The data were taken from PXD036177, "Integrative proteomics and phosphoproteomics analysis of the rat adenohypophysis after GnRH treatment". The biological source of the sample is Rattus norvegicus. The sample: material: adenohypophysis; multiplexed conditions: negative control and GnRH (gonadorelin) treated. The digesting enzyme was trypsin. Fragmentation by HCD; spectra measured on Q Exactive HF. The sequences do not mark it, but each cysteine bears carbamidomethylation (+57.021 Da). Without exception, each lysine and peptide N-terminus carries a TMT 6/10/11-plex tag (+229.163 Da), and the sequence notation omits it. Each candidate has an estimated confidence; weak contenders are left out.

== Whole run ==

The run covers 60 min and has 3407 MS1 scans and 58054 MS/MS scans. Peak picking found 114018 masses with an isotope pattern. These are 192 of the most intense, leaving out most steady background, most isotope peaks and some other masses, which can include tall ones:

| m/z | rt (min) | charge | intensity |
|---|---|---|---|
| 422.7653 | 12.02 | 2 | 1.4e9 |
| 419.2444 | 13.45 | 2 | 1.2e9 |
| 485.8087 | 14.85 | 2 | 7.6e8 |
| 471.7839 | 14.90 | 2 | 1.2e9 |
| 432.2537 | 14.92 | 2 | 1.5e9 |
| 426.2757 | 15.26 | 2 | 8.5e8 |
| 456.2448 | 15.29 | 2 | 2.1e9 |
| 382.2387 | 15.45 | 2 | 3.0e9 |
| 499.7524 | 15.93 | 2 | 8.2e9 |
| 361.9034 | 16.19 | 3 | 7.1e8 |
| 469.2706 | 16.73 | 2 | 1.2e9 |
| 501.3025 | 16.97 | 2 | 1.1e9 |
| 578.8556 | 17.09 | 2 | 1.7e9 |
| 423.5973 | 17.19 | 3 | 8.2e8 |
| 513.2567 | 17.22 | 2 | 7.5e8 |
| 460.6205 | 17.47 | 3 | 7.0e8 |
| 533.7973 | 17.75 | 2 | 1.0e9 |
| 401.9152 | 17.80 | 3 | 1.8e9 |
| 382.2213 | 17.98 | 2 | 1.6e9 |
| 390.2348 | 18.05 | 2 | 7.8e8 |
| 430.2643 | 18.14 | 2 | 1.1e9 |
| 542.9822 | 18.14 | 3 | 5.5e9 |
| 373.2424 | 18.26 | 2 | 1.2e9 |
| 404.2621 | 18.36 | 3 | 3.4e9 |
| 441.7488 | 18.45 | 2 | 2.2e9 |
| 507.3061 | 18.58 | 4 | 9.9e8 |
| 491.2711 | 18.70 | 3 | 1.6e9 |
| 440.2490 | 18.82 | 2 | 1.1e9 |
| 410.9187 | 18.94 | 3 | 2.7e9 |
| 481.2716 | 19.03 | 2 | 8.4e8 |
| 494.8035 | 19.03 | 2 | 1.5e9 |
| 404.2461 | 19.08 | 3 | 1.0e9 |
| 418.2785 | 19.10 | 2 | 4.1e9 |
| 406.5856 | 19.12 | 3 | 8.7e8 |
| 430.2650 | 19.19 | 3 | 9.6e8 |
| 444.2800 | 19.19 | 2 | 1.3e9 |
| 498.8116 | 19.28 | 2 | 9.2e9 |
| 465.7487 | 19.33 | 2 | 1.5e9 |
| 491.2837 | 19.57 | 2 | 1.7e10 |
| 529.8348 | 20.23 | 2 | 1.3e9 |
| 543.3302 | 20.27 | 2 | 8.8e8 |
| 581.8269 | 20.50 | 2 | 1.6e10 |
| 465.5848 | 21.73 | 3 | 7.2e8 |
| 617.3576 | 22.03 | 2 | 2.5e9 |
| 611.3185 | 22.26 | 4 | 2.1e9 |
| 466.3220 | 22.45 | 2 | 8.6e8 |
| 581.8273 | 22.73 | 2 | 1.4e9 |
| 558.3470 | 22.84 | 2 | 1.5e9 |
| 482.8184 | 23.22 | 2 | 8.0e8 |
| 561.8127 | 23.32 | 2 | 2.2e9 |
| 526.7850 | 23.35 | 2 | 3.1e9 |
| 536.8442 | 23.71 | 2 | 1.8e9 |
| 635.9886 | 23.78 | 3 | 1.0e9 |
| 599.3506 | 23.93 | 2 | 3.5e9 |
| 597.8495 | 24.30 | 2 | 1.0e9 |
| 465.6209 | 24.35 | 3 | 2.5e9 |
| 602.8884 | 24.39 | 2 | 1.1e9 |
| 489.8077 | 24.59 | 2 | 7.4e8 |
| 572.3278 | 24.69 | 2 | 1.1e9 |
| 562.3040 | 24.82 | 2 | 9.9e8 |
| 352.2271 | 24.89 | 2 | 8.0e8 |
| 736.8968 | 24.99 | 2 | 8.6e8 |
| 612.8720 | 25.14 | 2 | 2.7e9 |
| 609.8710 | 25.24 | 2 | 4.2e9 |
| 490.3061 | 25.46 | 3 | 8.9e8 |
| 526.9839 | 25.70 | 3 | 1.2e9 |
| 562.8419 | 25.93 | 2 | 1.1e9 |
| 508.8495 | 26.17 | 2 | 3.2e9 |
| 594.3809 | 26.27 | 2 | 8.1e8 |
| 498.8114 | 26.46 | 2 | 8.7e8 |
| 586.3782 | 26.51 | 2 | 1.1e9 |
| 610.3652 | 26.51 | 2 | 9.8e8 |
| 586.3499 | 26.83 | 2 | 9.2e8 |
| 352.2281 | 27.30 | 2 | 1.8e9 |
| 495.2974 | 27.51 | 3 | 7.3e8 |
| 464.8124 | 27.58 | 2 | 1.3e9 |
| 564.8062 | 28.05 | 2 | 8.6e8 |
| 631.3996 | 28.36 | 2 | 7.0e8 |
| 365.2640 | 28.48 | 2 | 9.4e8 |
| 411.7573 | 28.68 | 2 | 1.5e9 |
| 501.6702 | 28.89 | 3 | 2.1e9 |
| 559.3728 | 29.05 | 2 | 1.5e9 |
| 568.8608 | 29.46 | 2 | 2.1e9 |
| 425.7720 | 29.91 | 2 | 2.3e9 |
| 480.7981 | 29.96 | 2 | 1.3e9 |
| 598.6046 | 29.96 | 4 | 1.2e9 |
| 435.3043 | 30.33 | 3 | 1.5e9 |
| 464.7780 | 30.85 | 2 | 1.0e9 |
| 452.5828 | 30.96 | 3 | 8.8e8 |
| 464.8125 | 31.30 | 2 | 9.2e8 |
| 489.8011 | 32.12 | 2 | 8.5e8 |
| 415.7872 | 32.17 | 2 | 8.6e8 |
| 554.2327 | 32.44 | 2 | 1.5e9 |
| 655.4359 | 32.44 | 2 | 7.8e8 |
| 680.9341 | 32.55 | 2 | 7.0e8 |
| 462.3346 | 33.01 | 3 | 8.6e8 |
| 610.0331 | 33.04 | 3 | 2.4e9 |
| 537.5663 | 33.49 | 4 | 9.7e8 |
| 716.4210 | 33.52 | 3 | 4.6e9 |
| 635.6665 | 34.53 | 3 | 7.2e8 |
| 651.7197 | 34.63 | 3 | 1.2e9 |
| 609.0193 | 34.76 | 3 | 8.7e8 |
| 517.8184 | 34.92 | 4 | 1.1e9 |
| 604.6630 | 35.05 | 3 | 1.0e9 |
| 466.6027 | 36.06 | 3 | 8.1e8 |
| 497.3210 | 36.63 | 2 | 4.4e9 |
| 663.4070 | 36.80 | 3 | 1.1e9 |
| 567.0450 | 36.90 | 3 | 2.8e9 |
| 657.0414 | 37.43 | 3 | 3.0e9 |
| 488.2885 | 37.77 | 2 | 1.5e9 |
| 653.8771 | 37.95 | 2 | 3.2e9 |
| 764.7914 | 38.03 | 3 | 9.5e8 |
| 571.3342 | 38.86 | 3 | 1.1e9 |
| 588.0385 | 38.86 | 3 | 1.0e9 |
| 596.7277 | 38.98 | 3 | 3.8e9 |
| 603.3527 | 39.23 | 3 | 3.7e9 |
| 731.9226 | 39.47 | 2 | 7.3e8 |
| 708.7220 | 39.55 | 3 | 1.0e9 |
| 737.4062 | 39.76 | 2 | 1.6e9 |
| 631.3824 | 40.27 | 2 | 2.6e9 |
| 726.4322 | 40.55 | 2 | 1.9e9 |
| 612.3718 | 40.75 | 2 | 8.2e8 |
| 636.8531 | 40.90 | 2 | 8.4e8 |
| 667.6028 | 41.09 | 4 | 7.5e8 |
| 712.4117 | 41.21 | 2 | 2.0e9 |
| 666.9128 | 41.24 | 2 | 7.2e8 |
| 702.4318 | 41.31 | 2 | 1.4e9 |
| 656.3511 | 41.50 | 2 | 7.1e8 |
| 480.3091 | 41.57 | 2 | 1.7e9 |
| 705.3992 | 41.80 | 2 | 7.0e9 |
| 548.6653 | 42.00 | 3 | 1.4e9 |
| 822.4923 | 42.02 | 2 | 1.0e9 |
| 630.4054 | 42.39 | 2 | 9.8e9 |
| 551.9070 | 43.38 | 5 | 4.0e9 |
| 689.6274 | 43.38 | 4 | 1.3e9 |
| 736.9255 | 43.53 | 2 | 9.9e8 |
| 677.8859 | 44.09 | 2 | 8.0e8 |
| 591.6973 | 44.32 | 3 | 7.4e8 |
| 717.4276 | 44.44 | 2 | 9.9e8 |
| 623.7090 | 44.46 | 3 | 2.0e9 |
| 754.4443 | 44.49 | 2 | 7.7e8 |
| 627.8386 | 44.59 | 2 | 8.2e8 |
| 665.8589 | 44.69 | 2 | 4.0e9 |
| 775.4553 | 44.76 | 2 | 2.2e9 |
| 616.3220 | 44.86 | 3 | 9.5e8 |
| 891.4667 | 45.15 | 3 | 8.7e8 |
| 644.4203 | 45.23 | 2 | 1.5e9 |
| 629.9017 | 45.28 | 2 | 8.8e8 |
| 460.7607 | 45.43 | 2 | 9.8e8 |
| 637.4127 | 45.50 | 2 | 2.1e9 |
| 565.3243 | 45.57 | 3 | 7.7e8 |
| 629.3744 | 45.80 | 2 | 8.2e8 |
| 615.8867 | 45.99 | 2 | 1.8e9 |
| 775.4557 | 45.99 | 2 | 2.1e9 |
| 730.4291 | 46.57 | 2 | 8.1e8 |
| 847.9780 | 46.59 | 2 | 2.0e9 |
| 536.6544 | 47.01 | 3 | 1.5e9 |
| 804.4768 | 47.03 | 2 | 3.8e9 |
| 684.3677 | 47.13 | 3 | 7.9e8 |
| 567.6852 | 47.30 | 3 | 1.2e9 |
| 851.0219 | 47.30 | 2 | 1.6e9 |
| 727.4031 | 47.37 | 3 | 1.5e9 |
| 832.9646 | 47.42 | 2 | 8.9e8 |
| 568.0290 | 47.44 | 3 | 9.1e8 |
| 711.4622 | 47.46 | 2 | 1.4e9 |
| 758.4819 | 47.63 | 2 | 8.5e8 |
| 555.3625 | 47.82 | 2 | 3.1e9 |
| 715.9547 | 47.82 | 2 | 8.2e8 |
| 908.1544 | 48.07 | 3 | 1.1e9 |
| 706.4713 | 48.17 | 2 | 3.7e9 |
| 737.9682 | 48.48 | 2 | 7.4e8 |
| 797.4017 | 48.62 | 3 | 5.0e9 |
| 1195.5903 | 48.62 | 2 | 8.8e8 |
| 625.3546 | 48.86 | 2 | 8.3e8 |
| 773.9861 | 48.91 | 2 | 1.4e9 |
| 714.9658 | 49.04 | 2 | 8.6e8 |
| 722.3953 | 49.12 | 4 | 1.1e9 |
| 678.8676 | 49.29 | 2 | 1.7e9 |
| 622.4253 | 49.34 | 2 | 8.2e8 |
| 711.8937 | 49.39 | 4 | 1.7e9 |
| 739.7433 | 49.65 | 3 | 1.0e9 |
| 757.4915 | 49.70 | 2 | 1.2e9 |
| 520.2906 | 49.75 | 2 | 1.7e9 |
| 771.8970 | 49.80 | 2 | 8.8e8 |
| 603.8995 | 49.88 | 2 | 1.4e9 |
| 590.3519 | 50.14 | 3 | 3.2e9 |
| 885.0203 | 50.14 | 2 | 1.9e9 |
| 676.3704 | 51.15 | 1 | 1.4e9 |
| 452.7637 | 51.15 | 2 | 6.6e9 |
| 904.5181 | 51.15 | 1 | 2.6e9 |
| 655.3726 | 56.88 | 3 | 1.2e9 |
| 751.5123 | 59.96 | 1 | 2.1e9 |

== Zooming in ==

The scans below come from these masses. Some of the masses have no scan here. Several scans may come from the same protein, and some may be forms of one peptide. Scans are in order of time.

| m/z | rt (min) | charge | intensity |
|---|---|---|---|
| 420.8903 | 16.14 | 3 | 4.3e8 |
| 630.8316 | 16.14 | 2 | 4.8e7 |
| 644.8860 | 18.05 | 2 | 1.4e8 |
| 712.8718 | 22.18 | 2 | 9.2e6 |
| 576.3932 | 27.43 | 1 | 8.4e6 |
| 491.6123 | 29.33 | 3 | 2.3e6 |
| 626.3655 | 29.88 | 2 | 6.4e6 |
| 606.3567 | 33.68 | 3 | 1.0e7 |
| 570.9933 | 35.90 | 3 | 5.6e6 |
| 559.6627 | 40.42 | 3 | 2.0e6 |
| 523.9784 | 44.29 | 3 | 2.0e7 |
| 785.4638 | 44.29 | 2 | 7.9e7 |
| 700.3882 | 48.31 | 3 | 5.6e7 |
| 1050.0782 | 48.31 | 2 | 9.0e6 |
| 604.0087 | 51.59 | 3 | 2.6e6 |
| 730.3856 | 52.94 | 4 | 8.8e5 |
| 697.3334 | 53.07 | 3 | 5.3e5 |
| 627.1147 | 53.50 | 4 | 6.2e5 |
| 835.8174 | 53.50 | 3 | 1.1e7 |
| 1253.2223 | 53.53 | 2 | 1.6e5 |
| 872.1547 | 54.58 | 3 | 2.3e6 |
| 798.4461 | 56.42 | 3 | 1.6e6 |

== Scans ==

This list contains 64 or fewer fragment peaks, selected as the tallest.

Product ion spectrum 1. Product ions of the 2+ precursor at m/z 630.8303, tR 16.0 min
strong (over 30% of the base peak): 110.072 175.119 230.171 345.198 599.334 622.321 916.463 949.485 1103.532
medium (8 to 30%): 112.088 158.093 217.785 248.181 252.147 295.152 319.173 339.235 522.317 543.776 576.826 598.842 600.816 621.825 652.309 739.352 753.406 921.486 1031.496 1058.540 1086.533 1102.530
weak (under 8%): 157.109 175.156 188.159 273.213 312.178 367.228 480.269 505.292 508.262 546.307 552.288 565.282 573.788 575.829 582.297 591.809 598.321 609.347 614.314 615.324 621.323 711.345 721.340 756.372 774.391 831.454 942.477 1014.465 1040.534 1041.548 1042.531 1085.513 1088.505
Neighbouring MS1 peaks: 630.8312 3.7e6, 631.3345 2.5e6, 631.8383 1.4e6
Possible identities:
1. DYGSSPLHR: high
From: Polypyrimidine tract-binding protein 1 (Ptbp1, Q00438)
Ion assignments: y1 at 175.119; precursor-NH3++ at 622.321; immonium H at 110.072; cleaved tag at 230.171; b1 at 345.198; b7 at 949.485; y8 at 916.463; precursor-H2O++ at 621.825; b5 at 739.352; b8 at 1086.533; a7 at 921.486; y2-NH3 at 295.152; y7 at 753.406; y4 at 522.317; b4 at 652.309; y1-NH3 at 158.093; immonium R-NH3 at 112.088; b8++ at 543.776; y2 at 312.178; y1-H2O at 157.109; b2 at 508.262; b3 at 565.282; b5-H2O at 721.340; a2 at 480.269; y4-NH3 at 505.292; y5 at 609.347

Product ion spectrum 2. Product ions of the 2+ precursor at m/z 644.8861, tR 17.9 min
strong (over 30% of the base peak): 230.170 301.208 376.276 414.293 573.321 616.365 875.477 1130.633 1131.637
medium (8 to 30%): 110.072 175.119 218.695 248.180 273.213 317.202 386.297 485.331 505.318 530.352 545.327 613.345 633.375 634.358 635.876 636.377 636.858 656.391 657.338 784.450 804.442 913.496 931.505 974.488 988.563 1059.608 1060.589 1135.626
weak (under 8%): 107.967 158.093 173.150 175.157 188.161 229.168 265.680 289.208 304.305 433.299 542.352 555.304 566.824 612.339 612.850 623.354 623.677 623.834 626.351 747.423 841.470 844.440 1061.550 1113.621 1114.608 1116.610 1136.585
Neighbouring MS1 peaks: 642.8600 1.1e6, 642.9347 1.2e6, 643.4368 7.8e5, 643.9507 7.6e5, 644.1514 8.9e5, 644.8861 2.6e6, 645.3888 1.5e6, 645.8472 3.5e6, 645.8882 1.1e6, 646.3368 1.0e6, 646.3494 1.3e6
Possible identities:
1. ALQEQGGK: low
From: Hook microtubule-tethering protein 2 (Hook2, A0ABK0LU36), if the peptide is right
Ion assignments: cleaved tag at 230.170; b1 at 301.208; y1 at 376.276; y6 at 875.477; b2 at 414.293; precursor-NH3++ at 636.377; y7 at 988.563; a1 at 273.213; b7 at 913.496; precursor-H2O++ at 635.876; a2 at 386.297; y2 at 433.299; b3 at 542.352; y5 at 747.423

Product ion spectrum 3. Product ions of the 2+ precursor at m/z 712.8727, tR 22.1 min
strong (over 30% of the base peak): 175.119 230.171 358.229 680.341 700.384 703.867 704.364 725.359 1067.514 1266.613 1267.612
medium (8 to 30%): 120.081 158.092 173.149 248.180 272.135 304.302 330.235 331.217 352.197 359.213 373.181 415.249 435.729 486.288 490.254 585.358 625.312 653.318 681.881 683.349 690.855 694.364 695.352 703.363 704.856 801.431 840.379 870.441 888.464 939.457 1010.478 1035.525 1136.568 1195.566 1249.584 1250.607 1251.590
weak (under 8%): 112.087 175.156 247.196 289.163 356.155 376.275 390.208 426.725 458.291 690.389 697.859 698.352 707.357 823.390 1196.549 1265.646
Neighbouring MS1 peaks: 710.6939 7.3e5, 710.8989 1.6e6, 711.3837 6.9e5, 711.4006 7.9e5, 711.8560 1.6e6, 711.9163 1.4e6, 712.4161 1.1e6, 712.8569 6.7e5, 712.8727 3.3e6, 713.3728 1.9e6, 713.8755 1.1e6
Possible identities:
1. QGAVDTSFTNR: high
From: 60S ribosomal protein L7a (AABR07003273.1, A0A0G2K6A5)
Ion assignments: y6 at 725.359; cleaved tag at 230.171; b5 at 700.384; y1 at 175.119; b1 at 358.229; y10 at 1067.514; precursor-NH3++ at 704.364; precursor-H2O++ at 703.867; b3 at 486.288; a1 at 330.235; immonium F at 120.081; b7 at 888.464; b4 at 585.358; y2-NH3 at 272.135; y8 at 939.457; b10 at 1250.607; b2 at 415.249; y7 at 840.379; y1-NH3 at 158.092; b6 at 801.431; b8 at 1035.525; b5-NH3 at 683.349; y3-NH3 at 373.181; b7-H2O at 870.441; y9 at 1010.478; b9 at 1136.568; immonium R-NH3 at 112.087; a3 at 458.291; y2 at 289.163; y6-H2O at 707.357; y3 at 390.208

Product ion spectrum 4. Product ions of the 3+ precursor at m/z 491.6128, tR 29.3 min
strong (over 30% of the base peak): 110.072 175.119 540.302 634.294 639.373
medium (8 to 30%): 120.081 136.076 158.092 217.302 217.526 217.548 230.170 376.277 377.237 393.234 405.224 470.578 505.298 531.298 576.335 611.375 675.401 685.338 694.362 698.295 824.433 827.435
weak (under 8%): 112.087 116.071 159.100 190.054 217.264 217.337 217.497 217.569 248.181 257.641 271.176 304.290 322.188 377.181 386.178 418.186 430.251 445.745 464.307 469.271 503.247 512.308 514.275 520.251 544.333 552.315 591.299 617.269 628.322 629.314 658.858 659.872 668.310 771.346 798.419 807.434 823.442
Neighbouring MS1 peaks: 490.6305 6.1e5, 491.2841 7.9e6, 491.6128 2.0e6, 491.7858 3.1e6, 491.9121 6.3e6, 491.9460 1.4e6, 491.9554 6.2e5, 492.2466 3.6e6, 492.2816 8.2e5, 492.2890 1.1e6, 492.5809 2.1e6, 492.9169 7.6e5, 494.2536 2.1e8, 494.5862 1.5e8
Possible identities:
1. FGAAVLGNHTTR: high
From: peptidylprolyl isomerase (Fkbp15, A0A8I6A7U0)
Ion assignments: immonium H at 110.072; y1 at 175.119; b9-NH3++ at 540.302; b4 at 576.335; cleaved tag at 230.170; y6 at 685.338; b1 at 377.237; b5 at 675.401; b3 at 505.298; immonium F at 120.081; y1-NH3 at 158.092; y7 at 798.419; y5 at 628.322; immonium R-NH3 at 112.087; y4 at 514.275; y4++ at 257.641; y6-NH3 at 668.310

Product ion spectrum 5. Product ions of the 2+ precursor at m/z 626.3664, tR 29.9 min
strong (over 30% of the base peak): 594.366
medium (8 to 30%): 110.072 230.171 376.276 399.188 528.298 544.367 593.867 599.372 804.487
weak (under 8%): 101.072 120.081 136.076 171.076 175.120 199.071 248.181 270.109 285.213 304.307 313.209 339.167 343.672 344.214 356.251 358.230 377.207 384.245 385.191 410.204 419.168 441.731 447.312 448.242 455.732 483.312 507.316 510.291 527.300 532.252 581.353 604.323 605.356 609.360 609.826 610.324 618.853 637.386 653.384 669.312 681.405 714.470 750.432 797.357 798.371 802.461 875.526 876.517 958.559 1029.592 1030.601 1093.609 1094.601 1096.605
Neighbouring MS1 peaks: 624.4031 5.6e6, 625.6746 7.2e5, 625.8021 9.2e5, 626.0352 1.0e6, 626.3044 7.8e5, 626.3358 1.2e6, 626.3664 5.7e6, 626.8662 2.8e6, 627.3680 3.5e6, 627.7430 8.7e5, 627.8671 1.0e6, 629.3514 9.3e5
Possible identities:
1. M(+15.99)APSIMK: fairly high
From: Syntenin-1 (Sdcbp, Q9JI92)
Ion assignments: precursor-CH4SO++ at 594.366; cleaved tag at 230.171; y5 at 804.487; y1 at 376.276; b2-CH4SO at 384.245; y6 at 875.526; b1 at 377.207; b2 at 448.242; y2 at 507.316

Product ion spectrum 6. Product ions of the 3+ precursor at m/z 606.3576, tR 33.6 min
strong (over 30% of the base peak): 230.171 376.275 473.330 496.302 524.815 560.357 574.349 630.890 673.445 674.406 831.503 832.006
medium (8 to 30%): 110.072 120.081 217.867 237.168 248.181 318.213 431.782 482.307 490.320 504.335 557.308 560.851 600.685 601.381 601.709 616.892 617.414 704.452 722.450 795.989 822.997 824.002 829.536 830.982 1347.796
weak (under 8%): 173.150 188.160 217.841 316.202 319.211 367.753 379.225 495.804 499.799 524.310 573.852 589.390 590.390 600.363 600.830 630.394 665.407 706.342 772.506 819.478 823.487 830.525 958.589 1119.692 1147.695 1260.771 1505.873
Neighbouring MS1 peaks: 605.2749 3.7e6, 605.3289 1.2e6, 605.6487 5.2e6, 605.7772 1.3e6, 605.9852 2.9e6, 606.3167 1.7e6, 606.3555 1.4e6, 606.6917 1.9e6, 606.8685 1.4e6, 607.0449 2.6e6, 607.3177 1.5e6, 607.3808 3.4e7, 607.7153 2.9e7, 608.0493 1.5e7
Possible identities:
1. RIEELQDSLQK: fairly high
From: Hook microtubule-tethering protein 2 (Hook2, A0ABK0LU36)
Ion assignments: cleaved tag at 230.171; y1 at 376.275; b7++ at 557.308; y2 at 504.335; y4 at 704.452; precursor-NH3+++ at 600.685; y3 at 617.414; b6++ at 499.799; y5 at 819.478; b8++ at 600.830; b4++ at 379.225; precursor-H2O+++ at 600.363

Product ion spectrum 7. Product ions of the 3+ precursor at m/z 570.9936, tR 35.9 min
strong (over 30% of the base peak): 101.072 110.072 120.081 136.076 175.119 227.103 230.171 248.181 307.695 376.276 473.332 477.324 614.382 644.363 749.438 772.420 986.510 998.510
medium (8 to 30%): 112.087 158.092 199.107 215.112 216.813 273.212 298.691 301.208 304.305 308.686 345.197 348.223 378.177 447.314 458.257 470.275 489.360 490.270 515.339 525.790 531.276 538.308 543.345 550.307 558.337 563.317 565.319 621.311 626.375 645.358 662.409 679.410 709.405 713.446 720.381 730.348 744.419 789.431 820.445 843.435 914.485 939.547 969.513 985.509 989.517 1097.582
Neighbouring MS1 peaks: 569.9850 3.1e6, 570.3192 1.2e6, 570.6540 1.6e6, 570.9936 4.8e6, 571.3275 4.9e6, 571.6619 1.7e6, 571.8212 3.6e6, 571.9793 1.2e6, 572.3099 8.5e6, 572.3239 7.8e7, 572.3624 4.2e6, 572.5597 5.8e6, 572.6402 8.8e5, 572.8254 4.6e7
Possible identities:
1. DWLQPEVHTK: high
From: Zinc finger protein 444 (Zfp444, D3ZV88)
Ion assignments: y1 at 376.276; immonium H at 110.072; b4 at 772.420; y2 at 477.324; cleaved tag at 230.171; b3 at 644.363; y3 at 614.382; immonium Q at 101.072; PE internal at 227.103; y3++ at 307.695; b6 at 998.510; b2 at 531.276; y3-H2O++ at 298.691; y6 at 939.547; y7-NH3++ at 525.790; b1 at 345.197; y6++ at 470.275; y4 at 713.446; PE-CO internal at 199.107; a4 at 744.419; b7 at 1097.582; precursor-NH3+++ at 565.319; y4-H2O++ at 348.223

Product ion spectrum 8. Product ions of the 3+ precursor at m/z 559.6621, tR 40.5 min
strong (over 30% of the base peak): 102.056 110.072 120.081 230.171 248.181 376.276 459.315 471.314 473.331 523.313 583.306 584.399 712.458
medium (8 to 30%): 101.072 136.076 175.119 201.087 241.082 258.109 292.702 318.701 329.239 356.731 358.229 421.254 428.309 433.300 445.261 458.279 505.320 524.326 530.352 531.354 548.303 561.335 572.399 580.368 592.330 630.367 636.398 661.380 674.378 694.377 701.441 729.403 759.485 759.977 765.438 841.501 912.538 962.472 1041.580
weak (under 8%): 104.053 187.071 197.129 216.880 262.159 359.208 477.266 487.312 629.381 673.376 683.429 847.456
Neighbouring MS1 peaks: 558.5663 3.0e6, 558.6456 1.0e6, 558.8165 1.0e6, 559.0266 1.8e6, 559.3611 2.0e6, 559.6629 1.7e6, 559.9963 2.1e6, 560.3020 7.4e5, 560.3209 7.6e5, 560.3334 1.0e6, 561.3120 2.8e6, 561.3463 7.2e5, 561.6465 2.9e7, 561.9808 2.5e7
Possible identities:
1. QLLQEAEIM(+15.99)K: high
From: Melanoma inhibitory activity protein 2 (Mia2, A0A8I5ZSK4)
Ion assignments: y1 at 376.276; cleaved tag at 230.171; b3 at 584.399; y2 at 523.313; y2-CH4SO at 459.315; b2 at 471.314; b4 at 712.458; immonium E at 102.056; b5 at 841.501; immonium Q at 101.072; b7 at 1041.580; y3-CH4SO at 572.399; y3 at 636.398; b1 at 358.229; b6 at 912.538; y4-CH4SO at 701.441; y4 at 765.438; y3++ at 318.701; y2++ at 262.159; immonium M at 104.053

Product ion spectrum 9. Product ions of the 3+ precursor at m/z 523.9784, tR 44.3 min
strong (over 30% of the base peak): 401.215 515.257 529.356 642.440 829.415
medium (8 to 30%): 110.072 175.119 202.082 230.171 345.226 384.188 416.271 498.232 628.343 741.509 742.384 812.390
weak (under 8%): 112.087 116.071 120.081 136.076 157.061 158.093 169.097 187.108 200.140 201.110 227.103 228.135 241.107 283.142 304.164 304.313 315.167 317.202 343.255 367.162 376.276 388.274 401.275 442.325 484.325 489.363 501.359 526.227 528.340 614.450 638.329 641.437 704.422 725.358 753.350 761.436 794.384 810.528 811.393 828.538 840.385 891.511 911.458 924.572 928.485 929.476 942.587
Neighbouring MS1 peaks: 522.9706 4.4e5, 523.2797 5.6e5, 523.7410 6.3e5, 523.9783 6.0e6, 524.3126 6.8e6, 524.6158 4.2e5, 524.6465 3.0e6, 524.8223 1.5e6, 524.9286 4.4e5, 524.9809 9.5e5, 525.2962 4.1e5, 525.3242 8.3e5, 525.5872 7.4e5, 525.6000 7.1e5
Possible identities:
1. SVLLVSNLNPER: high
From: Polypyrimidine tract-binding protein 1 (Ptbp1, Q00438)
Ion assignments: b4 at 642.440; b3 at 529.356; y7 at 829.415; y3 at 401.215; y4 at 515.257; b2 at 416.271; y1 at 175.119; y5 at 628.343; y6 at 742.384; b5 at 741.509; y7-NH3 at 812.390; y3-NH3 at 384.188; SN internal at 202.082; cleaved tag at 230.171; y4-NH3 at 498.232; b6-H2O at 810.528; y8 at 928.485; b6 at 828.538; b7 at 942.587; b1 at 317.202; a2 at 388.274; a3 at 501.359; y8-NH3 at 911.458; NL internal at 228.135; y6-NH3 at 725.358; PE internal at 227.103; NL-CO internal at 200.140; b7-H2O at 924.572; y3++ at 201.110; VS internal at 187.108; y2 at 304.164; immonium R-NH3 at 112.087; VS-H2O internal at 169.097; SNL internal at 315.167; y1-NH3 at 158.093

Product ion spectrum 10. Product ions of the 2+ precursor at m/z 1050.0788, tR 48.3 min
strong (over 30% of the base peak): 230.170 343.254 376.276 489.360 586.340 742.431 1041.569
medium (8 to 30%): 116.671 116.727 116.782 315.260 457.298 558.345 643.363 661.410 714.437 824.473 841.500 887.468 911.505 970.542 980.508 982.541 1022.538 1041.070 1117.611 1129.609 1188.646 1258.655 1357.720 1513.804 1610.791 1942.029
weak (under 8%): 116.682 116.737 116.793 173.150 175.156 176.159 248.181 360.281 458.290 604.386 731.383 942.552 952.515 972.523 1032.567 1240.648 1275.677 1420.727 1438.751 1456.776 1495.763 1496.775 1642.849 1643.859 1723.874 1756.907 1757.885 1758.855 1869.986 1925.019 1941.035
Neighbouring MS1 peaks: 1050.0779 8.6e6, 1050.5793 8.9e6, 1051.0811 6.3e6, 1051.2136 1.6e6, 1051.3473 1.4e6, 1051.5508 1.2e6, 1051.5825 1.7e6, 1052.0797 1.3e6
Possible identities:
1. LNEGVVEFASYGDLK: high
From: Serine/arginine-rich splicing factor 5 (Srsf5, Q09167)
Ion assignments: y2 at 489.360; cleaved tag at 230.170; y1 at 376.276; precursor-NH3++ at 1041.569; b5 at 742.431; b1 at 343.254; b3 at 586.340; b7 at 970.542; b6 at 841.500; b13 at 1610.791; y6 at 911.505; y4 at 661.410; y8 at 1129.609; b4 at 643.363; y9 at 1258.655; y10 at 1357.720; b2 at 457.298; y7 at 982.541; precursor-H2O++ at 1041.070; a5 at 714.437; b8 at 1117.611; y5 at 824.473; b9 at 1188.646; a1 at 315.260; y12 at 1513.804; a3 at 558.345; y14 at 1756.907; y3 at 604.386; b10 at 1275.677; b14 at 1723.874; b11-H2O at 1420.727; b11 at 1438.751; y13 isotope at 1643.859; y12-NH3 at 1496.775; y13 at 1642.849; y9-H2O at 1240.648; a7 at 942.552; b12 at 1495.763

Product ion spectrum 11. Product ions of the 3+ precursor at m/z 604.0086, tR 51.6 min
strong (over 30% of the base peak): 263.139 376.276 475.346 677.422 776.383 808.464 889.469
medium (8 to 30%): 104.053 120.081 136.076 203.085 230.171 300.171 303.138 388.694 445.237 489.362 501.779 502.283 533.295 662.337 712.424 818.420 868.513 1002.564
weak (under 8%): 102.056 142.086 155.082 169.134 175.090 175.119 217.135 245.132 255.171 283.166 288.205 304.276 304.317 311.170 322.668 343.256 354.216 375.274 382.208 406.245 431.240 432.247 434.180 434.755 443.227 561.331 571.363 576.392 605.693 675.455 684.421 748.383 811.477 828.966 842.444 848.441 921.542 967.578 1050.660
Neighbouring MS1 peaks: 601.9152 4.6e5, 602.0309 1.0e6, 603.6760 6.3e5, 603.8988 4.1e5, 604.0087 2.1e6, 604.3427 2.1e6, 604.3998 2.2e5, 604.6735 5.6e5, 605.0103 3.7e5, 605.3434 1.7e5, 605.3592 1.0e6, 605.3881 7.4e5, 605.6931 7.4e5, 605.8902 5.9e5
Possible identities:
1. MATENIIMAMVK: high
From: Adenylosuccinate lyase (Adsl, A6HSY1)
Ion assignments: b5 at 776.383; y1 at 376.276; b6 at 889.469; y2 at 475.346; y4 at 677.422; y5 at 808.464; cleaved tag at 230.171; immonium M at 104.053; b4 at 662.337; b7 at 1002.564; MA internal at 203.085; b3 at 533.295; MA-CO internal at 175.090; IM-CO internal at 217.135; IM internal at 245.132; y6 at 921.542; b2 at 432.247; immonium E at 102.056; a5 at 748.383

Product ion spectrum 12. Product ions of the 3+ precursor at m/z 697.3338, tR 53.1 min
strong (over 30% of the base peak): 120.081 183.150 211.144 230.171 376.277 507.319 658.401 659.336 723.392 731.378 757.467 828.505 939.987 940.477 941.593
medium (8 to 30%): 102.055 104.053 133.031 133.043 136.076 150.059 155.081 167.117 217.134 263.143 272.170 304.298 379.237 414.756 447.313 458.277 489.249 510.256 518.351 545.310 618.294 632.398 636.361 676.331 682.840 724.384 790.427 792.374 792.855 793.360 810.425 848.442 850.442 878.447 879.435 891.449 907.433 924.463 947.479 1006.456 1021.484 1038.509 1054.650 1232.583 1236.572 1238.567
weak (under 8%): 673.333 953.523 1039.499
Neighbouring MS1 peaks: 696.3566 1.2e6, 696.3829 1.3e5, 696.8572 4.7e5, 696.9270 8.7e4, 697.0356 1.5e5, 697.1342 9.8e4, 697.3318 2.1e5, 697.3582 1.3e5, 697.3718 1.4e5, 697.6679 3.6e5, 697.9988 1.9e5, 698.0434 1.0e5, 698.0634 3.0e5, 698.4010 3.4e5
Possible identities:
1. GSDELFSTCVSNGPFIM: fairly high
From: Polypyrimidine tract-binding protein 1 (Ptbp1, Q00438)
Ion assignments: immonium F at 120.081; b5 at 731.378; cleaved tag at 230.171; b4 at 618.294; b6 at 878.447; y1 at 150.059; immonium M at 104.053; y2 at 263.143; y9-H2O at 1006.456; b3 at 489.249; immonium C(cam) at 133.043; immonium E at 102.055

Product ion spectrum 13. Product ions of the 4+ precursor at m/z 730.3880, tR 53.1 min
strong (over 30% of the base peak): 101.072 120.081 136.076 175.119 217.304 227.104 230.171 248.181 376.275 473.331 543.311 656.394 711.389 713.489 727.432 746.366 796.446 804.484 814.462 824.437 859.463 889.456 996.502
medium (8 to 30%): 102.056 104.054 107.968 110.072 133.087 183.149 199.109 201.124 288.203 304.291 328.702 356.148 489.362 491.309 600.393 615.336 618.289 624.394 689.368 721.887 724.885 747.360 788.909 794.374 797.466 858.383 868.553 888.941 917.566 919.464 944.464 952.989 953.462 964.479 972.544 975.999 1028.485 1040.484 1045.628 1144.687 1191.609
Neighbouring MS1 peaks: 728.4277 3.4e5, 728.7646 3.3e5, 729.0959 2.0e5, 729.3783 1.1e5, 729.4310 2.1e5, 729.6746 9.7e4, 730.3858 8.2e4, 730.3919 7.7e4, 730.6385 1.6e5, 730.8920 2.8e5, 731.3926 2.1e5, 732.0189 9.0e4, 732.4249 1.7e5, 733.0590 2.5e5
Possible identities:
1. NQALASLSQEAQALKDEMDELR: high
From: Hook microtubule-tethering protein 2 (Hook2, A0ABK0LU36)
Ion assignments: y12++ at 824.437; b3 at 543.311; cleaved tag at 230.171; y15++ at 996.502; b4 at 656.394; b6-H2O at 796.446; b6 at 814.462; y1 at 175.119; b5 at 727.432; immonium Q at 101.072; y10++ at 724.885; y11++ at 788.909; y9++ at 689.368; y2 at 288.203; immonium M at 104.054; immonium E at 102.056; y14++ at 952.989; y14-NH3++ at 944.464

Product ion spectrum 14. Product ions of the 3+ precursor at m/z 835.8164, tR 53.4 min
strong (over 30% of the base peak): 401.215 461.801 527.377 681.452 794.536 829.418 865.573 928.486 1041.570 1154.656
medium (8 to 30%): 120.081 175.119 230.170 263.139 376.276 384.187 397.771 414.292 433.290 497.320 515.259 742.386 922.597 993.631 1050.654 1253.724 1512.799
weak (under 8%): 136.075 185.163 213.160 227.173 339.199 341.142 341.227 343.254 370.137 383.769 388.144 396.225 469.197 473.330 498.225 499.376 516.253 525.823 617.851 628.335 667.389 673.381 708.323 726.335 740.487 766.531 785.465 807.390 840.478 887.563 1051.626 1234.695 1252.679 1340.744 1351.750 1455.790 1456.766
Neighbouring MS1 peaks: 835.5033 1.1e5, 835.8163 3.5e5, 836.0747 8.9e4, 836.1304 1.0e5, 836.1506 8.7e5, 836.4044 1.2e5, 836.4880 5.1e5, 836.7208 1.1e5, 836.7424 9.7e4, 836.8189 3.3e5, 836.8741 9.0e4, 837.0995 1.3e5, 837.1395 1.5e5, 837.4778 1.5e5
Relative to scan 9, the neutral mass is about 935.51 Da heavier. Recurring here: scan 9's y1, y3, y4, y6, y7 and y8.
Possible identities:
1. IAIPGLAGAGN(+0.98)SVLLVSNLNPER: high
From: Polypyrimidine tract-binding protein 1 (Ptbp1, Q00438)
Ion assignments: b3 at 527.377; y7 at 829.418; y8 at 928.486; y10 at 1154.656; b5 at 681.452; y9 at 1041.570; y3 at 401.215; b7 at 865.573; b6 at 794.536; y11 at 1253.724; y4 at 515.259; b2 at 414.292; b9 at 993.631; y14 at 1512.799; b8 at 922.597; y1 at 175.119; y6 at 742.386; cleaved tag at 230.170; y3-NH3 at 384.187; b10 at 1050.654; PGLAG internal at 396.225; y13 at 1455.790; b1 at 343.254; b12-H2O at 1234.695; VL internal at 213.160; VL-CO internal at 185.163

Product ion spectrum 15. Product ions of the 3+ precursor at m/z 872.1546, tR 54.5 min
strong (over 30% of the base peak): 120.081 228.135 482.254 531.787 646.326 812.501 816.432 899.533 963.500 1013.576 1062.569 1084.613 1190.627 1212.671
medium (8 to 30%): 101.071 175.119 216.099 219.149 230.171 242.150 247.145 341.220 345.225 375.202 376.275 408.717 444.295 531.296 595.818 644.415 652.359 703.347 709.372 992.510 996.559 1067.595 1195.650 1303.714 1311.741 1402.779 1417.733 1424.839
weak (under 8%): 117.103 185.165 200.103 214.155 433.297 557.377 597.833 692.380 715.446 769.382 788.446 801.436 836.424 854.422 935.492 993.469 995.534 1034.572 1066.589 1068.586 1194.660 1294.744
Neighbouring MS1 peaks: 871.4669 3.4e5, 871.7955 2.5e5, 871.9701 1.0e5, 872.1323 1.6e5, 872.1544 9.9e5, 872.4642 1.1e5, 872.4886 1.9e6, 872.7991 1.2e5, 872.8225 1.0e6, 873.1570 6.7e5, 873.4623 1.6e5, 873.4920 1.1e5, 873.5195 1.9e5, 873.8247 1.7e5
Possible identities:
1. SVDN(+0.98)GIFVQLVQANSPASLVGLR: high
From: Syntenin-1 (Sdcbp, Q9JI92)
Ion assignments: b7 at 963.500; b6 at 816.432; immonium F at 120.081; y10 at 1013.576; y8 at 812.501; y12 at 1212.671; y11 at 1084.613; b9 at 1190.627; b8 at 1062.569; b4 at 646.326; VQ internal at 228.135; y9 at 899.533; y3 at 345.225; y13 at 1311.741; y12-NH3 at 1195.650; immonium Q at 101.071; b5 at 703.347; y1 at 175.119; b3 at 531.296; FVQ internal at 375.202; b10 at 1303.714; b11 at 1402.779; VQL internal at 341.220; y4 at 444.295; FV internal at 247.145; y11-NH3 at 1067.595; y6 at 644.415; QL internal at 242.150; FV-CO internal at 219.149; cleaved tag at 230.171; y12-H2O at 1194.660; y12-H2O++ at 597.833; QL-CO internal at 214.155; QA internal at 200.103; y5 at 557.377; y7 at 715.446; a8 at 1034.572

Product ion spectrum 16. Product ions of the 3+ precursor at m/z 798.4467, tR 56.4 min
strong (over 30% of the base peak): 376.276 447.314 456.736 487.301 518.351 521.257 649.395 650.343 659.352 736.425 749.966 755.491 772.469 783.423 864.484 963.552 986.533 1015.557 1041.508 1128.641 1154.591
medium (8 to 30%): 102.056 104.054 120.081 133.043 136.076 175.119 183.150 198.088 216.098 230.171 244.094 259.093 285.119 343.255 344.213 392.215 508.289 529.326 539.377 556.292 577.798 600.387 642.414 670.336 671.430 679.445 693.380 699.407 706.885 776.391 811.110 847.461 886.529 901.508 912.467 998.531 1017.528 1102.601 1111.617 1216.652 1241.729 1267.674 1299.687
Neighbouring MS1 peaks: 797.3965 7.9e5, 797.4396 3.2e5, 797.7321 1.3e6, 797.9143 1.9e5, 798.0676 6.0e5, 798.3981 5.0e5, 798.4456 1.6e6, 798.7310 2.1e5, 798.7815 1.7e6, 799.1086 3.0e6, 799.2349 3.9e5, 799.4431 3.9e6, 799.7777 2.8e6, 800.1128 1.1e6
Possible identities:
1. ALDLLMESNTIVQSMAAK: high
From: Glycine C-acetyltransferase (Gcat, A0A0G2K2Q2)
Ion assignments: b7 at 1015.557; y1 at 376.276; y3 at 518.351; y2 at 447.314; b5 at 755.491; y5 at 736.425; y6 at 864.484; y7 at 963.552; y4 at 649.395; b6 at 886.529; cleaved tag at 230.171; immonium E at 102.056; b4 at 642.414; immonium M at 104.054; b10-H2O at 1299.687; b8 at 1102.601; b9 at 1216.652; b3 at 529.326; y6-NH3 at 847.461

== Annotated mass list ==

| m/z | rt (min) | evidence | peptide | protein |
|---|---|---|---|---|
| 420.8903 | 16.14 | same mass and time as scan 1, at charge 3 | DYGSSPLHR | Ptbp1 |
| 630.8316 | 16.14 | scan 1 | DYGSSPLHR | Ptbp1 |
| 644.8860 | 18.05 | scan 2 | ALQEQGGK (uncertain) | Hook2, if the peptide is right |
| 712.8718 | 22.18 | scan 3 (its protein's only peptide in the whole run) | QGAVDTSFTNR | 60S ribosomal protein L7a (A0A0G2K6A5) (rests on one peptide) |
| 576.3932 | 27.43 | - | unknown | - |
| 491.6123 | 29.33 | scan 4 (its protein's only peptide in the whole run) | FGAAVLGNHTTR | Fkbp15 (rests on one peptide) |
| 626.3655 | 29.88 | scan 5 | M(+15.99)APSIMK | Sdcbp |
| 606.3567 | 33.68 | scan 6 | RIEELQDSLQK | Hook2 |
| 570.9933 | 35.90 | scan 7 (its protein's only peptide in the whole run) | DWLQPEVHTK | Zfp444 (rests on one peptide) |
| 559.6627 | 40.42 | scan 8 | QLLQEAEIM(+15.99)K | Mia2 |
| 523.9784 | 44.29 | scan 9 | SVLLVSNLNPER | Ptbp1 |
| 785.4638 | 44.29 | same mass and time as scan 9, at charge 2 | SVLLVSNLNPER | Ptbp1 |
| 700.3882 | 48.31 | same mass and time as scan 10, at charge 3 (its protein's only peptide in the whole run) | LNEGVVEFASYGDLK | Srsf5 (rests on one peptide) |
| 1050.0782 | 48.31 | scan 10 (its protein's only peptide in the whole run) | LNEGVVEFASYGDLK | Srsf5 (rests on one peptide) |
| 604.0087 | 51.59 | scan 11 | MATENIIMAMVK | Adsl |
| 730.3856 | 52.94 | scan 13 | NQALASLSQEAQALKDEMDELR | Hook2 |
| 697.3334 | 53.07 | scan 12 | GSDELFSTCVSNGPFIM | Ptbp1 |
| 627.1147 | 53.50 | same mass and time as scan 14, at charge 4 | IAIPGLAGAGN(+0.98)SVLLVSNLNPER | Ptbp1 |
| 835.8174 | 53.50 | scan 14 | IAIPGLAGAGN(+0.98)SVLLVSNLNPER | Ptbp1 |
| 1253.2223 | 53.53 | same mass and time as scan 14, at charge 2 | IAIPGLAGAGN(+0.98)SVLLVSNLNPER | Ptbp1 |
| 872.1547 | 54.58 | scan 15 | SVDN(+0.98)GIFVQLVQANSPASLVGLR | Sdcbp |
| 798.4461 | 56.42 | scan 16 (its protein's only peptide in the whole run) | ALDLLMESNTIVQSMAAK | Gcat (rests on one peptide) |

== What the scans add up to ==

- Scans 1, 9, 12 and 14: 4 peptides of Polypyrimidine tract-binding protein 1 (Ptbp1, Q00438). These scans cover residues 15-31, 351-373 and 454-462 of its 556 residues.
- Scans 5 and 15: 2 peptides of Syntenin-1 (Sdcbp, Q9JI92). These scans cover residues 133-155 and 284-290 of its 300 residues.
- Scans 6 and 13: 2 peptides of Hook microtubule-tethering protein 2 (Hook2, A0ABK0LU36). These scans cover residues 316-337 and 612-622 of its 753 residues. Scan 2 may belong here too.